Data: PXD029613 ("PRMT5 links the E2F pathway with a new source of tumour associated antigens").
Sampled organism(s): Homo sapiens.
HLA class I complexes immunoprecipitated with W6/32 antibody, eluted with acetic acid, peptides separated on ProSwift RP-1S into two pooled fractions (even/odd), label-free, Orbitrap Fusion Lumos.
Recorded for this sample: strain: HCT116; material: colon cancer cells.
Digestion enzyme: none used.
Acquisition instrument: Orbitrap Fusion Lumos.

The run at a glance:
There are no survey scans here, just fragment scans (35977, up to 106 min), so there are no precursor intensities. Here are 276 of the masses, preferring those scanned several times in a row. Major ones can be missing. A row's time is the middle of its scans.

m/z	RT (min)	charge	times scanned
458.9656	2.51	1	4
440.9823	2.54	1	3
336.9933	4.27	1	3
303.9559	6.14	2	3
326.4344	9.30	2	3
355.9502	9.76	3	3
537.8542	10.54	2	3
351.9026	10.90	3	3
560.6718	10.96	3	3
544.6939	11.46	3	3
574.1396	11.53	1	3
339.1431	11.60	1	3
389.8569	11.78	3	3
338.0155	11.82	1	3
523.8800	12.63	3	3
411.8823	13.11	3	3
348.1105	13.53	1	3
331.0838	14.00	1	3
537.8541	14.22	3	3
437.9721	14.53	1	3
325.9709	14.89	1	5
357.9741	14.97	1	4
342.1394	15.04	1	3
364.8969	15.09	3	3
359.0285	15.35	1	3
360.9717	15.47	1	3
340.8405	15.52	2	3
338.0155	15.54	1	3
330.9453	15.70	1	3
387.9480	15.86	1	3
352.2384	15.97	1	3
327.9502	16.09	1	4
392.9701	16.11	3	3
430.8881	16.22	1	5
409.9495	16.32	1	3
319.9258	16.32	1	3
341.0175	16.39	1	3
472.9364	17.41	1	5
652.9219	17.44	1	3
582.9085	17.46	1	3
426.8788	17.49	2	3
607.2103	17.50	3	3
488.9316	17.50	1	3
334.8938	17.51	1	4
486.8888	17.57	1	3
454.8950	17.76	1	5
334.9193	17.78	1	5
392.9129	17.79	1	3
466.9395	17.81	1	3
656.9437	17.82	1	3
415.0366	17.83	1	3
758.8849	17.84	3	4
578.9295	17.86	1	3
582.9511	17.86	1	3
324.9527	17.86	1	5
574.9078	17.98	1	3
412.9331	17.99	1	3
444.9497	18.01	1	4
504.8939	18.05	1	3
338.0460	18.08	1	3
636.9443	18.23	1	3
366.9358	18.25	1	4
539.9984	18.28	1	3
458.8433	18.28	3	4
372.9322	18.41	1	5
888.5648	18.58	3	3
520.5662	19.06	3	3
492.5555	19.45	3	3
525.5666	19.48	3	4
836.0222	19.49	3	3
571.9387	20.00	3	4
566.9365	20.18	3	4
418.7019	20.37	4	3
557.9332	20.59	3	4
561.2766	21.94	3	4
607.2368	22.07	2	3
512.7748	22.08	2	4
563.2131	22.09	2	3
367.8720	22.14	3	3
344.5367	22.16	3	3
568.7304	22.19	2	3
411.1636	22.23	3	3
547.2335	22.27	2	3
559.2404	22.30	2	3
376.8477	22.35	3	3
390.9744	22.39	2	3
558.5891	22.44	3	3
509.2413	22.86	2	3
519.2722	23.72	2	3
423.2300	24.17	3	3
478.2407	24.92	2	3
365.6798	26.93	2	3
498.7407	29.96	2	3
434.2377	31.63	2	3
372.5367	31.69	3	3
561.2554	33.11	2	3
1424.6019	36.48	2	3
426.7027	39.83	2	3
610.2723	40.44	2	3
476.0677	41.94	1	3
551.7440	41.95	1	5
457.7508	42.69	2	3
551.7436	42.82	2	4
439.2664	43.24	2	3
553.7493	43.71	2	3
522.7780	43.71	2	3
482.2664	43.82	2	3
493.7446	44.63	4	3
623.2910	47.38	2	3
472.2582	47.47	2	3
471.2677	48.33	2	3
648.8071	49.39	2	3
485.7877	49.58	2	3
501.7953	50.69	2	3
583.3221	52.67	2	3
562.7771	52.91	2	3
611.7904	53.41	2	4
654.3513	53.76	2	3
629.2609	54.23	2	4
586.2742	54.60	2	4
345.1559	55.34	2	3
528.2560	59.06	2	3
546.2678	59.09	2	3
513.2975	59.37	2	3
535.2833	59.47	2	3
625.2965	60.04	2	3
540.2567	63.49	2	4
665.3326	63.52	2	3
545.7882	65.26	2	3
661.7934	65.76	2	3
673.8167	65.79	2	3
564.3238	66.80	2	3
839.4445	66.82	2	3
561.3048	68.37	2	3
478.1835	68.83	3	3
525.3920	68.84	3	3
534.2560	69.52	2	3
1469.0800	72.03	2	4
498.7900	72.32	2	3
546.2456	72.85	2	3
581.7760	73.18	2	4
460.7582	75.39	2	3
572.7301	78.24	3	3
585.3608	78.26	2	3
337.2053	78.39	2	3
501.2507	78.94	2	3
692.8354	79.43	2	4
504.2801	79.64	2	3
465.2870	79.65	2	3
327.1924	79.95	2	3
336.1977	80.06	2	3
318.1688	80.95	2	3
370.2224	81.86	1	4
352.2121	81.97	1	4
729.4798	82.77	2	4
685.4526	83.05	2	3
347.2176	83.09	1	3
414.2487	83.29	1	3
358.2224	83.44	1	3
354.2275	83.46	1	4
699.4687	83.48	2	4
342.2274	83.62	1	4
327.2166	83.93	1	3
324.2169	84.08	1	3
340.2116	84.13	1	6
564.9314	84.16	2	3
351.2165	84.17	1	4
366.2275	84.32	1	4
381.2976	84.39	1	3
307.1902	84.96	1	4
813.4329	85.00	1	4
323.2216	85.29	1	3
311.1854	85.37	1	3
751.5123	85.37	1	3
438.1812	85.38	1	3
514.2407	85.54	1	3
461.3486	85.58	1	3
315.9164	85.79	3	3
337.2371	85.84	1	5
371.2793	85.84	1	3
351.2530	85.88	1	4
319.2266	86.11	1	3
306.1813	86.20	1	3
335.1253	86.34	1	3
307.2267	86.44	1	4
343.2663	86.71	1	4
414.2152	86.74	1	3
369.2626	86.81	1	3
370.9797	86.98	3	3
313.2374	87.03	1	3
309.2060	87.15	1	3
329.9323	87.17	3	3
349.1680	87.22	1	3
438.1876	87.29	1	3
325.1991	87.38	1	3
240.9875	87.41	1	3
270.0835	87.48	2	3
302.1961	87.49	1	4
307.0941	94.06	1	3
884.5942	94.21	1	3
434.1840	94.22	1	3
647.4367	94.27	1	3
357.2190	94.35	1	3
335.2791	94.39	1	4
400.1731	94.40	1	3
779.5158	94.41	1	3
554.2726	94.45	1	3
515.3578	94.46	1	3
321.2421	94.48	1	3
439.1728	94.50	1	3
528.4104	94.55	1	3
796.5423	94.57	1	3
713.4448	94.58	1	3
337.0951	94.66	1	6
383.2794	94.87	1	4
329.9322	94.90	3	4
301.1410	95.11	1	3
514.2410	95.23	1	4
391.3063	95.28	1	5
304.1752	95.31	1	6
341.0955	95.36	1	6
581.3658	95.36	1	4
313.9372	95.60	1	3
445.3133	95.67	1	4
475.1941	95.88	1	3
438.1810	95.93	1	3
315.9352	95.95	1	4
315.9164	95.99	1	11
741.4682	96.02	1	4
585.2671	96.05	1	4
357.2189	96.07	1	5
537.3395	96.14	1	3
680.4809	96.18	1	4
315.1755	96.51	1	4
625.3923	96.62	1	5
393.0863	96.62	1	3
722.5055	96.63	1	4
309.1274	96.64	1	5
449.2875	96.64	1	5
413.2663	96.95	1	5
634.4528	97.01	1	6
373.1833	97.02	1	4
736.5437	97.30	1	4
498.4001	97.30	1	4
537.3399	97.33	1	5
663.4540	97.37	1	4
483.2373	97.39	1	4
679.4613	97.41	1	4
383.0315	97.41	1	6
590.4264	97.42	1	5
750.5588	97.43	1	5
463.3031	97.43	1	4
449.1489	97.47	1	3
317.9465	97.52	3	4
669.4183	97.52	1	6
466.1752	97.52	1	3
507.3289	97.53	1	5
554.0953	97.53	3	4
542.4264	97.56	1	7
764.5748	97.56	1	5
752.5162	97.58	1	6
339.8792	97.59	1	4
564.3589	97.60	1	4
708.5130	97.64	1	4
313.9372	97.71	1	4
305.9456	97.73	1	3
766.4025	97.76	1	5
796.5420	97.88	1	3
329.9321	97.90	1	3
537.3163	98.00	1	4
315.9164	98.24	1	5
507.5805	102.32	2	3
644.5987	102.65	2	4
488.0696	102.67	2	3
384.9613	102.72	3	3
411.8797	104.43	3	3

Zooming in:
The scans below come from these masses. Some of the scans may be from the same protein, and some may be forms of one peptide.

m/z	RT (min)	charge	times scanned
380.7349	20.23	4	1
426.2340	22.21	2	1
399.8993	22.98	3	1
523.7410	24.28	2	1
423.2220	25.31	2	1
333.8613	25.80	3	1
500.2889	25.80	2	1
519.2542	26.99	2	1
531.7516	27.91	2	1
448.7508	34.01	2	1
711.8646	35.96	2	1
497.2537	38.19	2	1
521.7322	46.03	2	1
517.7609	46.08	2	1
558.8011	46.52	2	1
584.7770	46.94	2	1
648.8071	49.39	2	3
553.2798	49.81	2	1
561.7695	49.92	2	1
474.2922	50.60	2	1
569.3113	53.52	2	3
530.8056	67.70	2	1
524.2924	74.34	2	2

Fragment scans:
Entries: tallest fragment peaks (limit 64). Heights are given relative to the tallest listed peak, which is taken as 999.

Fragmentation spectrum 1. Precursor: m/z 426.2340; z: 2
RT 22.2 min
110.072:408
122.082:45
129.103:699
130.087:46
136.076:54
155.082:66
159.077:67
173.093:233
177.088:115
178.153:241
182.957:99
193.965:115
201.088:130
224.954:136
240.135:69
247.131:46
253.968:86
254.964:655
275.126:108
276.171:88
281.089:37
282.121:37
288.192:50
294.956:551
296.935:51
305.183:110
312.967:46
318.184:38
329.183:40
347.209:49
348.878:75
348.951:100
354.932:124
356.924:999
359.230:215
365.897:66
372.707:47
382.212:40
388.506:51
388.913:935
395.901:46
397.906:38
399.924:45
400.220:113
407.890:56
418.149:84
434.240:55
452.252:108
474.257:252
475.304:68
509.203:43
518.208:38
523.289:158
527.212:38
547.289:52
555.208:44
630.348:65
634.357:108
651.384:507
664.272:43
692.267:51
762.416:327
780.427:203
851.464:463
Labelled peaks:
159.08  y(2)-H2O
173.09  a(2)
177.09  y(2)
201.09  b(2)
305.18  y(3)
329.18  b(3)
347.21  int(KAF)
372.71  b(7)-H2O^2
382.21  b(4)-H2O
400.22  b(4)
434.24  y(4)-H2O
452.25  y(4)
475.30  int(KAFK)
523.29  y(5)
547.29  b(5)
634.36  y(6)-NH3
651.38  y(6)
762.42  b(7)
780.43  y(7)
851.46  parent
Peptide call: AEKAFKSA (0.99)

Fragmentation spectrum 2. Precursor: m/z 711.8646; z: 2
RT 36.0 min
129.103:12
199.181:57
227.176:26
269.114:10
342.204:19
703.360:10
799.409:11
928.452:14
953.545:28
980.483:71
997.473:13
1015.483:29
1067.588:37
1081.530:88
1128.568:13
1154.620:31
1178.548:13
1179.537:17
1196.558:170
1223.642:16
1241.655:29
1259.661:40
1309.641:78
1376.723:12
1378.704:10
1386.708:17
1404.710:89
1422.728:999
Labelled peaks:
199.18  a(2)
227.18  b(2)
269.11  y(2)
342.20  b(3)
703.36  parent-NH3^2
953.55  b(8)
980.48  y(8)
1067.59  b(9)
1081.53  y(9)
1154.62  b(10)
1178.55  y(10)-H2O
1179.54  y(10)-NH3
1196.56  y(10)
1223.64  b(11)-H2O
1241.66  b(11)
1309.64  y(11)
1422.73  parent
Peptide call: LLDTPREKNSSY (0.99)

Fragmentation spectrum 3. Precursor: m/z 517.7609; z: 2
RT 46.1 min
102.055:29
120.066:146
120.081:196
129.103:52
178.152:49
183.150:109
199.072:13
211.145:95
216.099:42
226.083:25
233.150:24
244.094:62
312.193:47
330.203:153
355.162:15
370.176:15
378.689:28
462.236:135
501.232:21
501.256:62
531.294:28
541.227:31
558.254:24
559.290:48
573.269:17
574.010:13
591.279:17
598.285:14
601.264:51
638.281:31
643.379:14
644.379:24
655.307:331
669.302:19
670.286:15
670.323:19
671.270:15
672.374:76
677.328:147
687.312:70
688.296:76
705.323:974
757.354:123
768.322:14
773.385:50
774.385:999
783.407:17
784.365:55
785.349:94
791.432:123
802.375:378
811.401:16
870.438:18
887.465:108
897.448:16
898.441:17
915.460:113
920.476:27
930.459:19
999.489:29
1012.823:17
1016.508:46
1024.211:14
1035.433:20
Labelled peaks:
102.06  y(1)-H2O
120.07  y(1)
120.08  immonium F
183.15  int(PI-CO)
211.15  int(PI)
216.10  a(2)
226.08  b(2)-H2O
233.15  y(2)
244.09  b(2)
312.19  y(3)-H2O
330.20  y(3)
355.16  b(3)-NH3
462.24  int(KEGF)
501.23  b(4)
541.23  b(5)-NH3
558.25  b(5)
677.33  a(6)
687.31  b(6)-H2O
688.30  b(6)-NH3
705.32  b(6)
774.39  a(7)
784.37  b(7)-H2O
785.35  b(7)-NH3
791.43  y(7)
802.38  b(7)
887.47  a(8)
897.45  b(8)-H2O
898.44  b(8)-NH3
915.46  b(8)
920.48  y(8)
Peptide call: NEKEGFPIT (0.99)

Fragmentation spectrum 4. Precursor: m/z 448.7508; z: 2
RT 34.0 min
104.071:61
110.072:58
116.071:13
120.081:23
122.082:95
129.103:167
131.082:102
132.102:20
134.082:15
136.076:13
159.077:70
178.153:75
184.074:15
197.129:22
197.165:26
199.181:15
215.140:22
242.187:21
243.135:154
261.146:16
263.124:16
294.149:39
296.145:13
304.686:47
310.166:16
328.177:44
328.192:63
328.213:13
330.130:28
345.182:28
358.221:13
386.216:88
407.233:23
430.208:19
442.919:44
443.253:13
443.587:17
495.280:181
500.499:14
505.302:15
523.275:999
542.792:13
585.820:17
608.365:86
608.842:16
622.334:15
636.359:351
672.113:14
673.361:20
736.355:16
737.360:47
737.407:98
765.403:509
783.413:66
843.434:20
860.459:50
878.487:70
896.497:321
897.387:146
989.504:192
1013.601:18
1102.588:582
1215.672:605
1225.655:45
Labelled peaks:
110.07  immonium H
132.10  y(1)
243.14  y(2)-H2O
261.15  y(2)
358.22  a(4)
386.22  b(4)
495.28  a(5)
523.28  b(5)
608.37  a(6)
636.36  b(6)
737.41  a(7)
765.40  b(7)
896.50  parent
Peptide call: RTGAHLEL (0.90)

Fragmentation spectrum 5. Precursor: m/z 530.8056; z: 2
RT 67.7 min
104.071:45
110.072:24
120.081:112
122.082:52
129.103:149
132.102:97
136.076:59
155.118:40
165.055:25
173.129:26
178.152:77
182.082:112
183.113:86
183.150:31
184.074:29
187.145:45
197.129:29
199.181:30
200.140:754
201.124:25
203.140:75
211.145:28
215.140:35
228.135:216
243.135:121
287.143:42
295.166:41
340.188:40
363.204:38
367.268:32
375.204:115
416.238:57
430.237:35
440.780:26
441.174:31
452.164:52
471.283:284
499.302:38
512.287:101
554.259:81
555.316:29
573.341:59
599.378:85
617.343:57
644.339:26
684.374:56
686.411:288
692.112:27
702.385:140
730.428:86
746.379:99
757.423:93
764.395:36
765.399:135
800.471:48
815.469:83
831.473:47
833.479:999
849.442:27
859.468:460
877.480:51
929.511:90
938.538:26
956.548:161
Labelled peaks:
120.08  immonium F
132.10  y(1)
183.15  int(PI-CO)
200.14  a(2)
211.15  int(PI)
228.14  b(2)
243.14  y(2)-H2O
340.19  int(PIE)
363.20  int(FSK)
375.20  b(3)
471.28  y(4)
599.38  y(5)
686.41  y(6)
800.47  b(7)
815.47  y(7)-H2O
833.48  y(7)
929.51  b(8)
Peptide call: NLFSKPIEI (0.99)

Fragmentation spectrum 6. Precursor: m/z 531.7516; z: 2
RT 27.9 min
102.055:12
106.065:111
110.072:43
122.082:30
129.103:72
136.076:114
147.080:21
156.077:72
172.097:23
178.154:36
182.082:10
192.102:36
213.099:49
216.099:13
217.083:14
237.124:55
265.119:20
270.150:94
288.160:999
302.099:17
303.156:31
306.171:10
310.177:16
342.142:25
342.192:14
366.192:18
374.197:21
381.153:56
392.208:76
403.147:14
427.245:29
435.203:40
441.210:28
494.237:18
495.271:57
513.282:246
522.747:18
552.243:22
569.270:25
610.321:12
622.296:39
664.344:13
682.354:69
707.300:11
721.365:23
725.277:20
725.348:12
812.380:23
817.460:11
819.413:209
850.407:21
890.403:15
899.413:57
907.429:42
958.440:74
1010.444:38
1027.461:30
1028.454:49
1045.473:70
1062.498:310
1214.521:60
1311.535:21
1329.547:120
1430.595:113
Labelled peaks:
102.06  immonium E
110.07  immonium H
156.08  y(1)
213.10  y(2)
216.10  a(2)
342.14  y(3)
381.15  b(3)
441.21  y(4)
494.24  b(4)
522.75  parent-H2O^2
552.24  y(5)-NH3
569.27  y(5)
622.30  b(5)
664.34  y(6)-H2O
682.35  y(6)
721.37  b(6)
819.41  y(7)
850.41  b(7)
890.40  b(8)-NH3
907.43  b(8)
1062.50  parent
Peptide call: NEHLQVEGH (0.99)

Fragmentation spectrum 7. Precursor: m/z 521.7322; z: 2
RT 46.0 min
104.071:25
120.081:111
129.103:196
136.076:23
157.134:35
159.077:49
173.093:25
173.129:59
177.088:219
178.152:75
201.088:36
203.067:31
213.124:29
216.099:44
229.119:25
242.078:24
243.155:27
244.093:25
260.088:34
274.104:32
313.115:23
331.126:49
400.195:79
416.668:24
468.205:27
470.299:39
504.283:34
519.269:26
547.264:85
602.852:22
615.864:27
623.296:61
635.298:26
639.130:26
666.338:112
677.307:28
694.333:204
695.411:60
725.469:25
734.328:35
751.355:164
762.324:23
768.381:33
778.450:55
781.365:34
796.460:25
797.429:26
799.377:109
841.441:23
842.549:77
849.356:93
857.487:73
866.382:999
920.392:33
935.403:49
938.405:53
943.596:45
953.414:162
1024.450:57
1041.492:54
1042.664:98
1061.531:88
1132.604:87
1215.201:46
Labelled peaks:
120.08  immonium F
159.08  y(2)-H2O
177.09  y(2)
203.07  int(DS)
216.10  a(2)
242.08  int(GDS-H2O)
244.09  b(2)
260.09  int(GDS)
274.10  y(3)-H2O
331.13  y(4)-H2O
400.20  b(3)
468.21  b(8)-H2O^2
519.27  a(4)
547.26  b(4)
666.34  a(5)
677.31  b(5)-NH3
694.33  b(5)
734.33  b(6)-NH3
751.36  b(6)
781.37  y(7)-H2O
799.38  y(7)
849.36  b(7)-NH3
866.38  b(7)
935.40  b(8)-H2O
953.41  b(8)
Peptide call: NERFFGDSA (0.99)

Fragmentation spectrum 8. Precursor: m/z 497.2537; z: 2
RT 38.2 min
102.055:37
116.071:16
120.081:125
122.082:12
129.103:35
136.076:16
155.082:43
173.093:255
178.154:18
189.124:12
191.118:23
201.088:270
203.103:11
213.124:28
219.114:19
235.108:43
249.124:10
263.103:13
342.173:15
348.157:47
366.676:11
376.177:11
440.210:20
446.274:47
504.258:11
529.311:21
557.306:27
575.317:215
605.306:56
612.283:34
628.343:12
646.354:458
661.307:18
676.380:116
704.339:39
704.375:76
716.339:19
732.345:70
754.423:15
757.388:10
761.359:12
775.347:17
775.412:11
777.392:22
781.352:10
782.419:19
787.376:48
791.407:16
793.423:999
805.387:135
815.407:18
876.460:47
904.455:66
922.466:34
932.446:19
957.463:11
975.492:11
Labelled peaks:
102.06  immonium E
120.08  immonium F
173.09  a(2)
189.12  y(2)
191.12  int(FA-CO)
201.09  b(2)
219.11  int(FA)
348.16  b(3)
446.27  y(4)
504.26  int(FAER)
557.31  y(5)-H2O
575.32  y(5)
628.34  y(6)-H2O
646.35  y(6)
704.34  b(6)
775.41  y(7)-H2O
777.39  a(7)
787.38  b(7)-H2O
793.42  y(7)
805.39  b(7)
876.46  a(8)
904.46  b(8)
922.47  y(8)
Peptide call: AEFAERTVA (0.99)

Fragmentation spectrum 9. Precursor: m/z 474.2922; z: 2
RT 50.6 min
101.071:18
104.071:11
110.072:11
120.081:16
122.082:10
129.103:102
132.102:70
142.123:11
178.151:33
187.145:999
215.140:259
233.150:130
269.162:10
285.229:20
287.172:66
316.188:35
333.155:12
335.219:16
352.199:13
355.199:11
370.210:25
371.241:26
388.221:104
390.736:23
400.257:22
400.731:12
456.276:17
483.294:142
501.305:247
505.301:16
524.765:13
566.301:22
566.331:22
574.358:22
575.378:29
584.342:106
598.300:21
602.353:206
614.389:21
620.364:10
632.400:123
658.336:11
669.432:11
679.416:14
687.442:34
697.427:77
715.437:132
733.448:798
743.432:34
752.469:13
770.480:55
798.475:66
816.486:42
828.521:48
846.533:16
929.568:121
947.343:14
Labelled peaks:
132.10  y(1)
187.15  a(2)
215.14  b(2)
233.15  y(2)
269.16  int(TGK-H2O)
287.17  int(TGK)
316.19  b(3)
355.20  b(4)-H2O
388.22  int(TGKT)
400.26  int(LTGK)
483.29  b(5)-H2O
501.31  b(5)
574.36  a(6)
575.38  y(5)
584.34  b(6)-H2O
602.35  b(6)
614.39  y(6)-H2O
632.40  y(6)
687.44  a(7)
697.43  b(7)-H2O
715.44  b(7)
733.45  y(7)
798.48  b(8)-H2O
816.49  b(8)
828.52  y(8)-H2O
846.53  y(8)
Peptide call: TLTGKTITL (0.99)

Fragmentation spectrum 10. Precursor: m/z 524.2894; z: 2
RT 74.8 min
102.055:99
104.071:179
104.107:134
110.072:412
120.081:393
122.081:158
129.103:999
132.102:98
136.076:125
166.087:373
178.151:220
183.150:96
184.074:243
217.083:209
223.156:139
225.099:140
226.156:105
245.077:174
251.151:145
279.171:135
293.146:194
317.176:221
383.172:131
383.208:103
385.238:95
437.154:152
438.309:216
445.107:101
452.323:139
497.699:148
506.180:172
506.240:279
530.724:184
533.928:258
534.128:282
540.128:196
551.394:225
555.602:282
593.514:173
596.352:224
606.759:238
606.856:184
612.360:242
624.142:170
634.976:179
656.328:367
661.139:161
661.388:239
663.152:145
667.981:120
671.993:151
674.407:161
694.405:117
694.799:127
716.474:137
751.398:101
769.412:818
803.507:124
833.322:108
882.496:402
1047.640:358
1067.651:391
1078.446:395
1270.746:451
Labelled peaks:
102.06  immonium E
120.08  immonium F
166.09  y(1)
217.08  a(2)
245.08  b(2)
279.17  y(2)
438.31  int(PKVI)
551.39  int(PKVIL)
656.33  b(6)
716.47  y(6)
751.40  b(7)-H2O
769.41  b(7)
803.51  y(7)
882.50  b(8)
Peptide call: DESPKVILF (0.99)

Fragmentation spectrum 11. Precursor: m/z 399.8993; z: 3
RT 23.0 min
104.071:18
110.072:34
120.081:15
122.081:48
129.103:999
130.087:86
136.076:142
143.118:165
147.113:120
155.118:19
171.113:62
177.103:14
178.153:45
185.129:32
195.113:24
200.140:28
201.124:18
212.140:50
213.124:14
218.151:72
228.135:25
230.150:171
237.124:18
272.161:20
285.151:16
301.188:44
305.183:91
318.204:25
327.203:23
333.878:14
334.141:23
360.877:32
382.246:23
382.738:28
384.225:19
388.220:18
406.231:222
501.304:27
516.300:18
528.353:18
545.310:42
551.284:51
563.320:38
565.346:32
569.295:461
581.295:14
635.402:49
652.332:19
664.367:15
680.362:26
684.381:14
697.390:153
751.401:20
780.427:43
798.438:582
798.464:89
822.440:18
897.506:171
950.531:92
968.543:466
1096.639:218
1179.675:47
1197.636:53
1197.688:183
Labelled peaks:
129.10  y(1)-H2O
130.09  y(1)-NH3
136.08  immonium Y
143.12  int(AV-CO)
147.11  y(1)
171.11  int(AV)
200.14  y(2)-H2O
201.12  y(2)-NH3
212.14  b(2)-H2O
213.12  b(2)-NH3
218.15  y(2)
230.15  b(2)
272.16  int(AVT)
285.15  y(5)^2
301.19  b(3)
305.18  y(3)
382.25  b(4)-H2O
388.22  y(4)-H2O
406.23  y(4)
501.30  b(5)
551.28  y(5)-H2O
569.30  y(5)
680.36  y(6)-NH3
697.39  y(6)
780.43  y(7)-H2O
798.44  y(7)
897.51  y(8)
950.53  y(9)-H2O
968.54  y(9)
1096.64  y(10)
1197.69  parent
Peptide call: TKAVTKYTSAK (0.99)

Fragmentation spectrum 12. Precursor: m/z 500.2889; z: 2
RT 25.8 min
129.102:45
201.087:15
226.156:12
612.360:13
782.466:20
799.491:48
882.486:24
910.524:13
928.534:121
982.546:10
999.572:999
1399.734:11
Labelled peaks:
201.09  b(2)
612.36  y(5)-NH3
782.47  y(7)-NH3
799.49  y(7)
910.52  b(8)
928.53  y(8)
999.57  parent
Peptide call: AEAVQRVRA (0.90)

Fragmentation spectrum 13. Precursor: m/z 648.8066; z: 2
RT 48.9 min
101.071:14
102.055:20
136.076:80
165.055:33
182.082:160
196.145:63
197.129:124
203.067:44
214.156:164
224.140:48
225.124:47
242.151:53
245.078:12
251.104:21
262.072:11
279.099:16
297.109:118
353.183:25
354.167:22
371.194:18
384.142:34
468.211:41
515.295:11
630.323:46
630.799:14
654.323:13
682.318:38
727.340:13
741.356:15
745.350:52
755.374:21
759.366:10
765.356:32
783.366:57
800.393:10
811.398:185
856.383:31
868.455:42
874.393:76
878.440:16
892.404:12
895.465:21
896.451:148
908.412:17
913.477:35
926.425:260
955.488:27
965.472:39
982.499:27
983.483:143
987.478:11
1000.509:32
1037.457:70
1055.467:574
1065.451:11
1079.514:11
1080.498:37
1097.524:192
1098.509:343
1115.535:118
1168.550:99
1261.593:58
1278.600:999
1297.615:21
Labelled peaks:
101.07  a(1)
102.06  immonium E
136.08  immonium Y
182.08  y(1)
203.07  int(SD)
214.16  a(2)
224.14  b(2)-H2O
225.12  b(2)-NH3
242.15  b(2)
245.08  int(ED)
279.10  y(2)-H2O
297.11  y(2)
353.18  b(3)-H2O
354.17  b(3)-NH3
371.19  b(3)
384.14  y(3)
468.21  b(4)-H2O
682.32  b(6)-NH3
783.37  b(7)-NH3
800.39  b(7)
811.40  y(7)
895.47  b(8)-H2O
896.45  b(8)-NH3
908.41  y(8)-H2O
913.48  b(8)
926.43  y(8)
982.50  b(9)-H2O
983.48  b(9)-NH3
1000.51  b(9)
1037.46  y(9)-H2O
1055.47  y(9)
1097.52  b(10)-H2O
1098.51  b(10)-NH3
1115.54  b(10)
1168.55  y(10)
Peptide call: QLEDGRTLSDY (0.99)

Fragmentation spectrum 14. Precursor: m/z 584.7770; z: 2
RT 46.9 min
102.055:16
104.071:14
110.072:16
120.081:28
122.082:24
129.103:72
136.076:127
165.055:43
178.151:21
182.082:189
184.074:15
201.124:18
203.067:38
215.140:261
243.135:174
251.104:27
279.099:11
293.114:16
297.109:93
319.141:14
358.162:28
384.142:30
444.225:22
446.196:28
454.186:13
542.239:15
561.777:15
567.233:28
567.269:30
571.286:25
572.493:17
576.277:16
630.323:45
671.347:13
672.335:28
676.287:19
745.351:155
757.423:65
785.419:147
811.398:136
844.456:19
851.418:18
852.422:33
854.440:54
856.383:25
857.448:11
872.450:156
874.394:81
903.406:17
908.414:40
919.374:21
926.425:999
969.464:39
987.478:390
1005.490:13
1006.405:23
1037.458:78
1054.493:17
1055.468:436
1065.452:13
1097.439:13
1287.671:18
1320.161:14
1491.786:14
Against scan 13, this peptide measures about 128.06 Da lighter. Shared peaks include that scan's y(1), y(2), y(3), y(7), y(8) and y(9). Shifted by that mass: that scan's b(3) to 243.14 (b(2) here), b(7) to 672.34 (b(6) here), b(8) to 785.42 (b(7) here), b(9) to 872.45 (b(8) here), b(10) to 987.48 (b(9) here).
Labelled peaks:
102.06  immonium E
136.08  immonium Y
182.08  y(1)
201.12  int(LS)
203.07  int(SD)
215.14  a(2)
243.14  b(2)
279.10  y(2)-H2O
297.11  y(2)
358.16  b(3)
384.14  y(3)
571.29  b(5)
672.34  b(6)
757.42  a(7)
785.42  b(7)
811.40  y(7)
844.46  a(8)
854.44  b(8)-H2O
872.45  b(8)
908.41  y(8)-H2O
926.43  y(8)
969.46  b(9)-H2O
987.48  b(9)
1037.46  y(9)-H2O
1055.47  y(9)
Peptide call: LEDGRTLSDY (0.99)

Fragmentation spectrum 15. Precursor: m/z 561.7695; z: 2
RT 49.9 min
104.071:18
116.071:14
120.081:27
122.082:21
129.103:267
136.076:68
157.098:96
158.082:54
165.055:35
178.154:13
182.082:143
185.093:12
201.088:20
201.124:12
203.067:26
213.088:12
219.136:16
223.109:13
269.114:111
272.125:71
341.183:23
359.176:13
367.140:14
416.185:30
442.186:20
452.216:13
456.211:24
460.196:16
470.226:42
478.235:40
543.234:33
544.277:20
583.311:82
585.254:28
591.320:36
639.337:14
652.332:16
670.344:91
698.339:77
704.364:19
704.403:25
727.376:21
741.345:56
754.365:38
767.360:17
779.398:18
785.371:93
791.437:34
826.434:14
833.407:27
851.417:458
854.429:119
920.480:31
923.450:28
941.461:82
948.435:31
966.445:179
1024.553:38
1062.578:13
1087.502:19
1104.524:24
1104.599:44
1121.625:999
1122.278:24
Labelled peaks:
129.10  a(2)
136.08  immonium Y
157.10  b(2)
182.08  y(1)
185.09  int(DP-CO)
201.12  int(LS)
213.09  int(DP)
269.11  y(2)
272.13  b(3)
341.18  int(PDK)
456.21  int(DPDK)
470.23  int(PDKE)
583.31  int(PDKEL)
639.34  y(5)
670.34  int(PDKELS)
741.35  b(7)
754.37  y(6)
826.43  a(8)
833.41  y(7)-H2O
851.42  y(7)
854.43  b(8)
923.45  b(9)-H2O
941.46  b(9)
948.44  y(8)-H2O
966.45  y(8)
Peptide call: GVDPDKELSY (0.99)

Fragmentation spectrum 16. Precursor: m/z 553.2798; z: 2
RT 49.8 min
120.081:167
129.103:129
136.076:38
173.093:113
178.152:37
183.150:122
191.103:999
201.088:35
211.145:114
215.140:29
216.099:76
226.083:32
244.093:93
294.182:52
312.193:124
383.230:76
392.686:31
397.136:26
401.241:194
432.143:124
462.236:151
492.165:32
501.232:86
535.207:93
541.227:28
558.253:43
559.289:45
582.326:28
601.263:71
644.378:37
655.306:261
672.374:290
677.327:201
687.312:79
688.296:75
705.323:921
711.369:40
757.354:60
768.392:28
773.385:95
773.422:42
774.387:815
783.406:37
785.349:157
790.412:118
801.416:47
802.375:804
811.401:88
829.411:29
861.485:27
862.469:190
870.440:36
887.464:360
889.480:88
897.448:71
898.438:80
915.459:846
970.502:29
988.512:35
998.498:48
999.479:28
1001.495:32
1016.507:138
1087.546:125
Relative to scan 3, this peptide measures about 71.04 Da heavier. Shared peaks include scan 3's b(2), b(4), b(5), b(6), b(7) and b(8). Moved by the same mass: that scan's y(1) to 191.10 (y(2) here), y(3) to 401.24 (y(4) here), y(7) to 862.47 (y(8) here).
Labelled peaks:
120.08  immonium F
173.09  y(2)-H2O
183.15  int(PI-CO)
191.10  y(2)
211.15  int(PI)
215.14  int(IT)
216.10  a(2)
226.08  b(2)-H2O
244.09  b(2)
294.18  int(PIT-H2O)
312.19  int(PIT)
383.23  y(4)-H2O
392.69  b(7)-H2O^2
401.24  y(4)
462.24  int(KEGF)
501.23  b(4)
541.23  b(5)-NH3
558.25  b(5)
677.33  a(6)
687.31  b(6)-H2O
688.30  b(6)-NH3
705.32  b(6)
785.35  b(7)-NH3
802.38  b(7)
862.47  y(8)
887.46  a(8)
897.45  b(8)-H2O
898.44  b(8)-NH3
915.46  b(8)
988.51  a(9)
998.50  b(9)-H2O
999.48  b(9)-NH3
1016.51  b(9)
Peptide call: NEKEGFPITA (0.99)

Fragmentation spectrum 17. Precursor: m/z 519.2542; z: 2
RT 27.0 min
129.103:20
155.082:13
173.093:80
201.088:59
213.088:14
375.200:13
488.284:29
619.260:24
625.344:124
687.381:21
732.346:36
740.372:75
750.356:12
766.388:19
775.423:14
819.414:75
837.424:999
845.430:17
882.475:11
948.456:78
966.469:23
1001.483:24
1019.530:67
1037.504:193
Labelled peaks:
173.09  a(2)
201.09  b(2)
213.09  int(PD)
375.20  y(3)
488.28  y(4)
625.34  y(5)
740.37  y(6)
819.41  b(7)
837.42  y(7)
948.46  b(8)
966.47  y(8)
1037.50  parent
Peptide call: AEPDHLREA (0.99)

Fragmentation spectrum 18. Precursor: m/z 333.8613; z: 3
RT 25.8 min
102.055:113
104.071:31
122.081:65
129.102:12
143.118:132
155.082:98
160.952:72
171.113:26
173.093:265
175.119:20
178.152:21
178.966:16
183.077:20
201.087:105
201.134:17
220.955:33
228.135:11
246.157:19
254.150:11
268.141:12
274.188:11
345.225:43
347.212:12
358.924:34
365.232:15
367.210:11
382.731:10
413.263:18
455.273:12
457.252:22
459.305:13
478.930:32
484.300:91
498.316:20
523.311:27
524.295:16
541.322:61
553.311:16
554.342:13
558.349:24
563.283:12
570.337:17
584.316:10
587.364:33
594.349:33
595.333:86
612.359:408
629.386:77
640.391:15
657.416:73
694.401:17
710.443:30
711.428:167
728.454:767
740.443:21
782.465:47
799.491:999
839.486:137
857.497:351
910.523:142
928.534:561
Same neutral mass as scan 12, in a different charge state and at about the same time. Shared peaks include scan 12's b(2), b(8), y(7) and y(8).
Labelled peaks:
102.06  immonium E
143.12  int(AV-CO)
171.11  int(AV)
173.09  a(2)
183.08  b(2)-H2O
201.09  b(2)
228.14  int(VQ)
246.16  y(2)
345.23  y(3)
455.27  int(AVQR)
484.30  y(4)-NH3
612.36  y(5)-NH3
629.39  y(5)
711.43  y(6)-NH3
728.45  y(6)
782.47  y(7)-NH3
799.49  y(7)
910.52  b(8)
928.53  y(8)
Peptide call: AEAVQRVRA (0.99)

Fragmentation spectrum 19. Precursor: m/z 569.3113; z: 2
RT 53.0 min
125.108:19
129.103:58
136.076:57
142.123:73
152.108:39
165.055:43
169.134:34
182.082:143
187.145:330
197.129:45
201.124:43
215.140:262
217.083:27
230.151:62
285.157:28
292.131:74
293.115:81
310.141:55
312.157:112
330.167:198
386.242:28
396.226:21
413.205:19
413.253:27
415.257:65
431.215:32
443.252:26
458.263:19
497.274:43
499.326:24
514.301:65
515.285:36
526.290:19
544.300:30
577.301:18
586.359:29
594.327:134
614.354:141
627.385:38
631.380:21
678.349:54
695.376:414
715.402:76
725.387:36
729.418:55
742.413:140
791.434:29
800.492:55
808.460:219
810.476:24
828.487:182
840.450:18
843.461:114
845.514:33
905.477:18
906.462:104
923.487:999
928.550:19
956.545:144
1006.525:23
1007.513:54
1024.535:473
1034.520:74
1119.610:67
Labelled peaks:
136.08  immonium Y
182.08  y(1)
187.15  a(2)
197.13  b(2)-H2O
215.14  b(2)
217.08  int(TD)
230.15  int(TK)
285.16  int(GVQ)
292.13  y(2)-H2O
293.12  y(2)-NH3
310.14  y(2)
312.16  b(3)-H2O
330.17  b(3)
386.24  int(TKGV)
413.25  int(KGVQ)
415.26  a(4)
431.22  int(TDIT)
443.25  b(4)
458.26  int(DITK)
526.29  b(5)-H2O
544.30  b(5)
577.30  y(5)-NH3
594.33  y(5)
678.35  y(6)-NH3
695.38  y(6)
729.42  b(7)
791.43  y(7)-NH3
800.49  a(8)
808.46  y(7)
810.48  b(8)-H2O
828.49  b(8)
905.48  y(8)-H2O
906.46  y(8)-NH3
923.49  y(8)
928.55  a(9)
956.55  b(9)
1006.53  y(9)-H2O
1007.51  y(9)-NH3
1024.54  y(9)
Peptide call: LTDITKGVQY (0.99)

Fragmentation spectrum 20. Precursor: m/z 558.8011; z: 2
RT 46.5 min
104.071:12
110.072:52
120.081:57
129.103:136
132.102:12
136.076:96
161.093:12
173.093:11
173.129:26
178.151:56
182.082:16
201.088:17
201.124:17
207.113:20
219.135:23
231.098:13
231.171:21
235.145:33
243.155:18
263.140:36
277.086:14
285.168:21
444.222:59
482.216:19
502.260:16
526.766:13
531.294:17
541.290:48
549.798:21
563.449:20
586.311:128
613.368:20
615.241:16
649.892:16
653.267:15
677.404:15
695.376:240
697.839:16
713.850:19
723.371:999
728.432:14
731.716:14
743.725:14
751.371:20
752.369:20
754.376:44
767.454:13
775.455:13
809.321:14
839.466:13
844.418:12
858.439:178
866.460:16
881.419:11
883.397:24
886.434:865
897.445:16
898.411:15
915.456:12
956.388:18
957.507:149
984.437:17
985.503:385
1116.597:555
Labelled peaks:
110.07  immonium H
120.08  immonium F
132.10  y(1)
136.08  immonium Y
231.17  y(2)
235.15  int(YV-CO)
263.14  int(YV)
285.17  b(2)
531.29  y(4)
549.80  parent-H2O^2
586.31  b(5)
695.38  a(6)
723.37  b(6)
858.44  a(7)
886.43  b(7)
957.51  a(8)
985.50  b(8)
1116.60  parent
Peptide call: RQPGFHYVL (0.99)

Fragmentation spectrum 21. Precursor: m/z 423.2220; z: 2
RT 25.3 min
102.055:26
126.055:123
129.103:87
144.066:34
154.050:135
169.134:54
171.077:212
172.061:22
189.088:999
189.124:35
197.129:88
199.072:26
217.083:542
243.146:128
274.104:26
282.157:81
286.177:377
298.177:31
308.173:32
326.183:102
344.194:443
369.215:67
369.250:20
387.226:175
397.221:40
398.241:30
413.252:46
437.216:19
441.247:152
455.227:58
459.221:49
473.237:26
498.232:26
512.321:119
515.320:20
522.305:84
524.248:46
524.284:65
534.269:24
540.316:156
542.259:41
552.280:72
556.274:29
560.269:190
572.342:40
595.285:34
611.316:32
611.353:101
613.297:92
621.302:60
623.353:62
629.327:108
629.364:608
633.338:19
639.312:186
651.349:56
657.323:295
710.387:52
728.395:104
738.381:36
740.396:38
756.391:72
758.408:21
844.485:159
Labelled peaks:
102.06  immonium E
169.13  int(PV-CO)
189.09  a(2)
189.12  y(2)
197.13  int(PV)
199.07  b(2)-H2O
217.08  b(2)
243.15  int(GGK)
274.10  b(3)
286.18  y(3)
298.18  int(TPV)
344.19  int(GGKT)
369.22  y(4)-H2O
387.23  y(4)
459.22  b(5)
515.32  y(5)
542.26  b(6)-H2O
560.27  b(6)
572.34  y(6)
611.35  y(7)-H2O
629.33  a(7)
629.36  y(7)
639.31  b(7)-H2O
657.32  b(7)
728.40  a(8)
738.38  b(8)-H2O
740.40  y(8)-H2O
756.39  b(8)
758.41  y(8)
Peptide call: SEGGKTPVA (0.99)

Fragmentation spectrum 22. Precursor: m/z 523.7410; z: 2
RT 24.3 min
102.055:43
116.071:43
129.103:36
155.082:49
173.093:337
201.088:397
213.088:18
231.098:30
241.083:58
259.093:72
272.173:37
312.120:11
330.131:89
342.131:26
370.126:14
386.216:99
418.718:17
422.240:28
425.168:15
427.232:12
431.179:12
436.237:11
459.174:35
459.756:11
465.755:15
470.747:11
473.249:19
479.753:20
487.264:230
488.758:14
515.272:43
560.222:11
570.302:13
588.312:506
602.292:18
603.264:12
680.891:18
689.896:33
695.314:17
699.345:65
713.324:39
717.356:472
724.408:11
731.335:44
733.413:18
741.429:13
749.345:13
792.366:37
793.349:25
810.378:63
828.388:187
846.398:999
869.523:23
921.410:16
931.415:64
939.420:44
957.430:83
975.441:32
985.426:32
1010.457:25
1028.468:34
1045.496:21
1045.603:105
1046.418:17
Labelled peaks:
102.06  immonium E
116.07  y(1)
173.09  a(2)
201.09  b(2)
213.09  int(ET-H2O)
231.10  int(ET)
241.08  int(EE-H2O)
259.09  int(EE)
272.17  y(2)
312.12  b(3)-H2O
330.13  b(3)
386.22  y(3)
431.18  a(4)
459.17  b(4)
473.25  int(TTNR)
487.26  y(4)
560.22  b(5)
570.30  y(5)-H2O
588.31  y(5)
699.35  y(6)-H2O
717.36  y(6)
828.39  y(7)-H2O
846.40  y(7)
931.42  b(8)
957.43  y(8)-H2O
975.44  y(8)
Peptide call: AEEETTNRP (0.99)

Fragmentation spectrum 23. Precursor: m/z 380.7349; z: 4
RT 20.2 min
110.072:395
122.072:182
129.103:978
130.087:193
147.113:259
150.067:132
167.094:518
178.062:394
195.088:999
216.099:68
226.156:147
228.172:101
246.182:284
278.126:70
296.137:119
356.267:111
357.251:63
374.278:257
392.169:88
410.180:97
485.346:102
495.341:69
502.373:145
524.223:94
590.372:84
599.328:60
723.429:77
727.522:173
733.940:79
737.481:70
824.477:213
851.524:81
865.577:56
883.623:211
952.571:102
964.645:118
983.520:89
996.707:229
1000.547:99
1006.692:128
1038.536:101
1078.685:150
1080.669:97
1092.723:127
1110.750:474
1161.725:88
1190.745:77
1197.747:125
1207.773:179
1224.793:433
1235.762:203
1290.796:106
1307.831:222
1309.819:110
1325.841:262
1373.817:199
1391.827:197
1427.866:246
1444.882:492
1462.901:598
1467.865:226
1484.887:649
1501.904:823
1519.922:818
Labelled peaks:
110.07  immonium H
129.10  y(1)-H2O
130.09  y(1)-NH3
147.11  y(1)
167.09  a(2)
195.09  b(2)
216.10  int(TN)
226.16  int(PK)
228.17  y(2)-H2O
246.18  y(2)
278.13  b(3)-H2O
296.14  b(3)
356.27  y(3)-H2O
357.25  y(3)-NH3
374.28  y(3)
392.17  b(4)-H2O
410.18  b(4)
485.35  y(4)-NH3
495.34  int(LRPK)
502.37  y(4)
524.22  b(5)
727.52  y(6)
883.62  y(7)
996.71  y(8)
1000.55  b(9)-H2O
1110.75  y(9)
1207.77  y(10)-NH3
1224.79  y(10)
1307.83  y(11)-H2O
1325.84  y(11)
1373.82  b(12)
1444.88  y(12)-H2O
1462.90  y(12)
1519.92  parent
Peptide call: GHTNNLRPKKKVK (0.99)

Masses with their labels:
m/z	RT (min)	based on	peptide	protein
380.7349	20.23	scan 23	GHTNNLRPKKKVK	UBA52
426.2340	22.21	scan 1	AEKAFKSA	NEMF
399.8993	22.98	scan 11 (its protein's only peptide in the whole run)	TKAVTKYTSAK	H2BC11 (or a close relative) (rests on one peptide)
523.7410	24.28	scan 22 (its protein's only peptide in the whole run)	AEEETTNRP	TVP23B (or a close relative) (rests on one peptide)
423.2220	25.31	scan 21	SEGGKTPVA	IKBIP
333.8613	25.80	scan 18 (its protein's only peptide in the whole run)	AEAVQRVRA	NOL6 (rests on one peptide)
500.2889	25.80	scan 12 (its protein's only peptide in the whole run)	AEAVQRVRA	NOL6 (rests on one peptide)
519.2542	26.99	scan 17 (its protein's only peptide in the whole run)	AEPDHLREA	DUSP12 (rests on one peptide)
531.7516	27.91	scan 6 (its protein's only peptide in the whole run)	NEHLQVEGH	AIFM2 (rests on one peptide)
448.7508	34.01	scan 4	RTGAHLEL	HDLBP
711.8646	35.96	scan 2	LLDTPREKNSSY	S100PBP
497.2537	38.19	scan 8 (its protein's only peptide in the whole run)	AEFAERTVA	TPM4 (rests on one peptide)
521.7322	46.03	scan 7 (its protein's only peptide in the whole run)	NERFFGDSA	HYOU1 (rests on one peptide)
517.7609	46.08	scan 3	NEKEGFPIT	CDK9 (or a close relative)
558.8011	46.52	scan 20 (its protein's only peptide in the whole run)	RQPGFHYVL	PGAP4 (rests on one peptide)
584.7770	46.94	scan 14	LEDGRTLSDY	UBA52 (or a close relative)
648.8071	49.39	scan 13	QLEDGRTLSDY	UBA52 (or a close relative)
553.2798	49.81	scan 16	NEKEGFPITA	CDK9 (or a close relative)
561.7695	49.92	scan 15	GVDPDKELSY	CCNT1
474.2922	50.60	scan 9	TLTGKTITL	UBA52 (or a close relative)
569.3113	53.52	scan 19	LTDITKGVQY	EEF2
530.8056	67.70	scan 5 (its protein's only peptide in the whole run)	NLFSKPIEI	RAB11FIP2 (rests on one peptide)
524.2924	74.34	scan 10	DESPKVILF	AHI1

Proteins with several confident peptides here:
- Scans 3 and 16: 2 peptides of Cyclin-dependent kinase 9 (CDK9, P50750). These scans cover residues 54-63 of its 372 residues. Each could also come from a close relative.
- Scans 9, 13, 14 and 23: 4 peptides of Ubiquitin-ribosomal protein eL40 fusion protein (UBA52, P62987). These scans cover residues 7-15, 49-59 and 116-128 of its 128 residues. 3 of the peptides could also come from a close relative.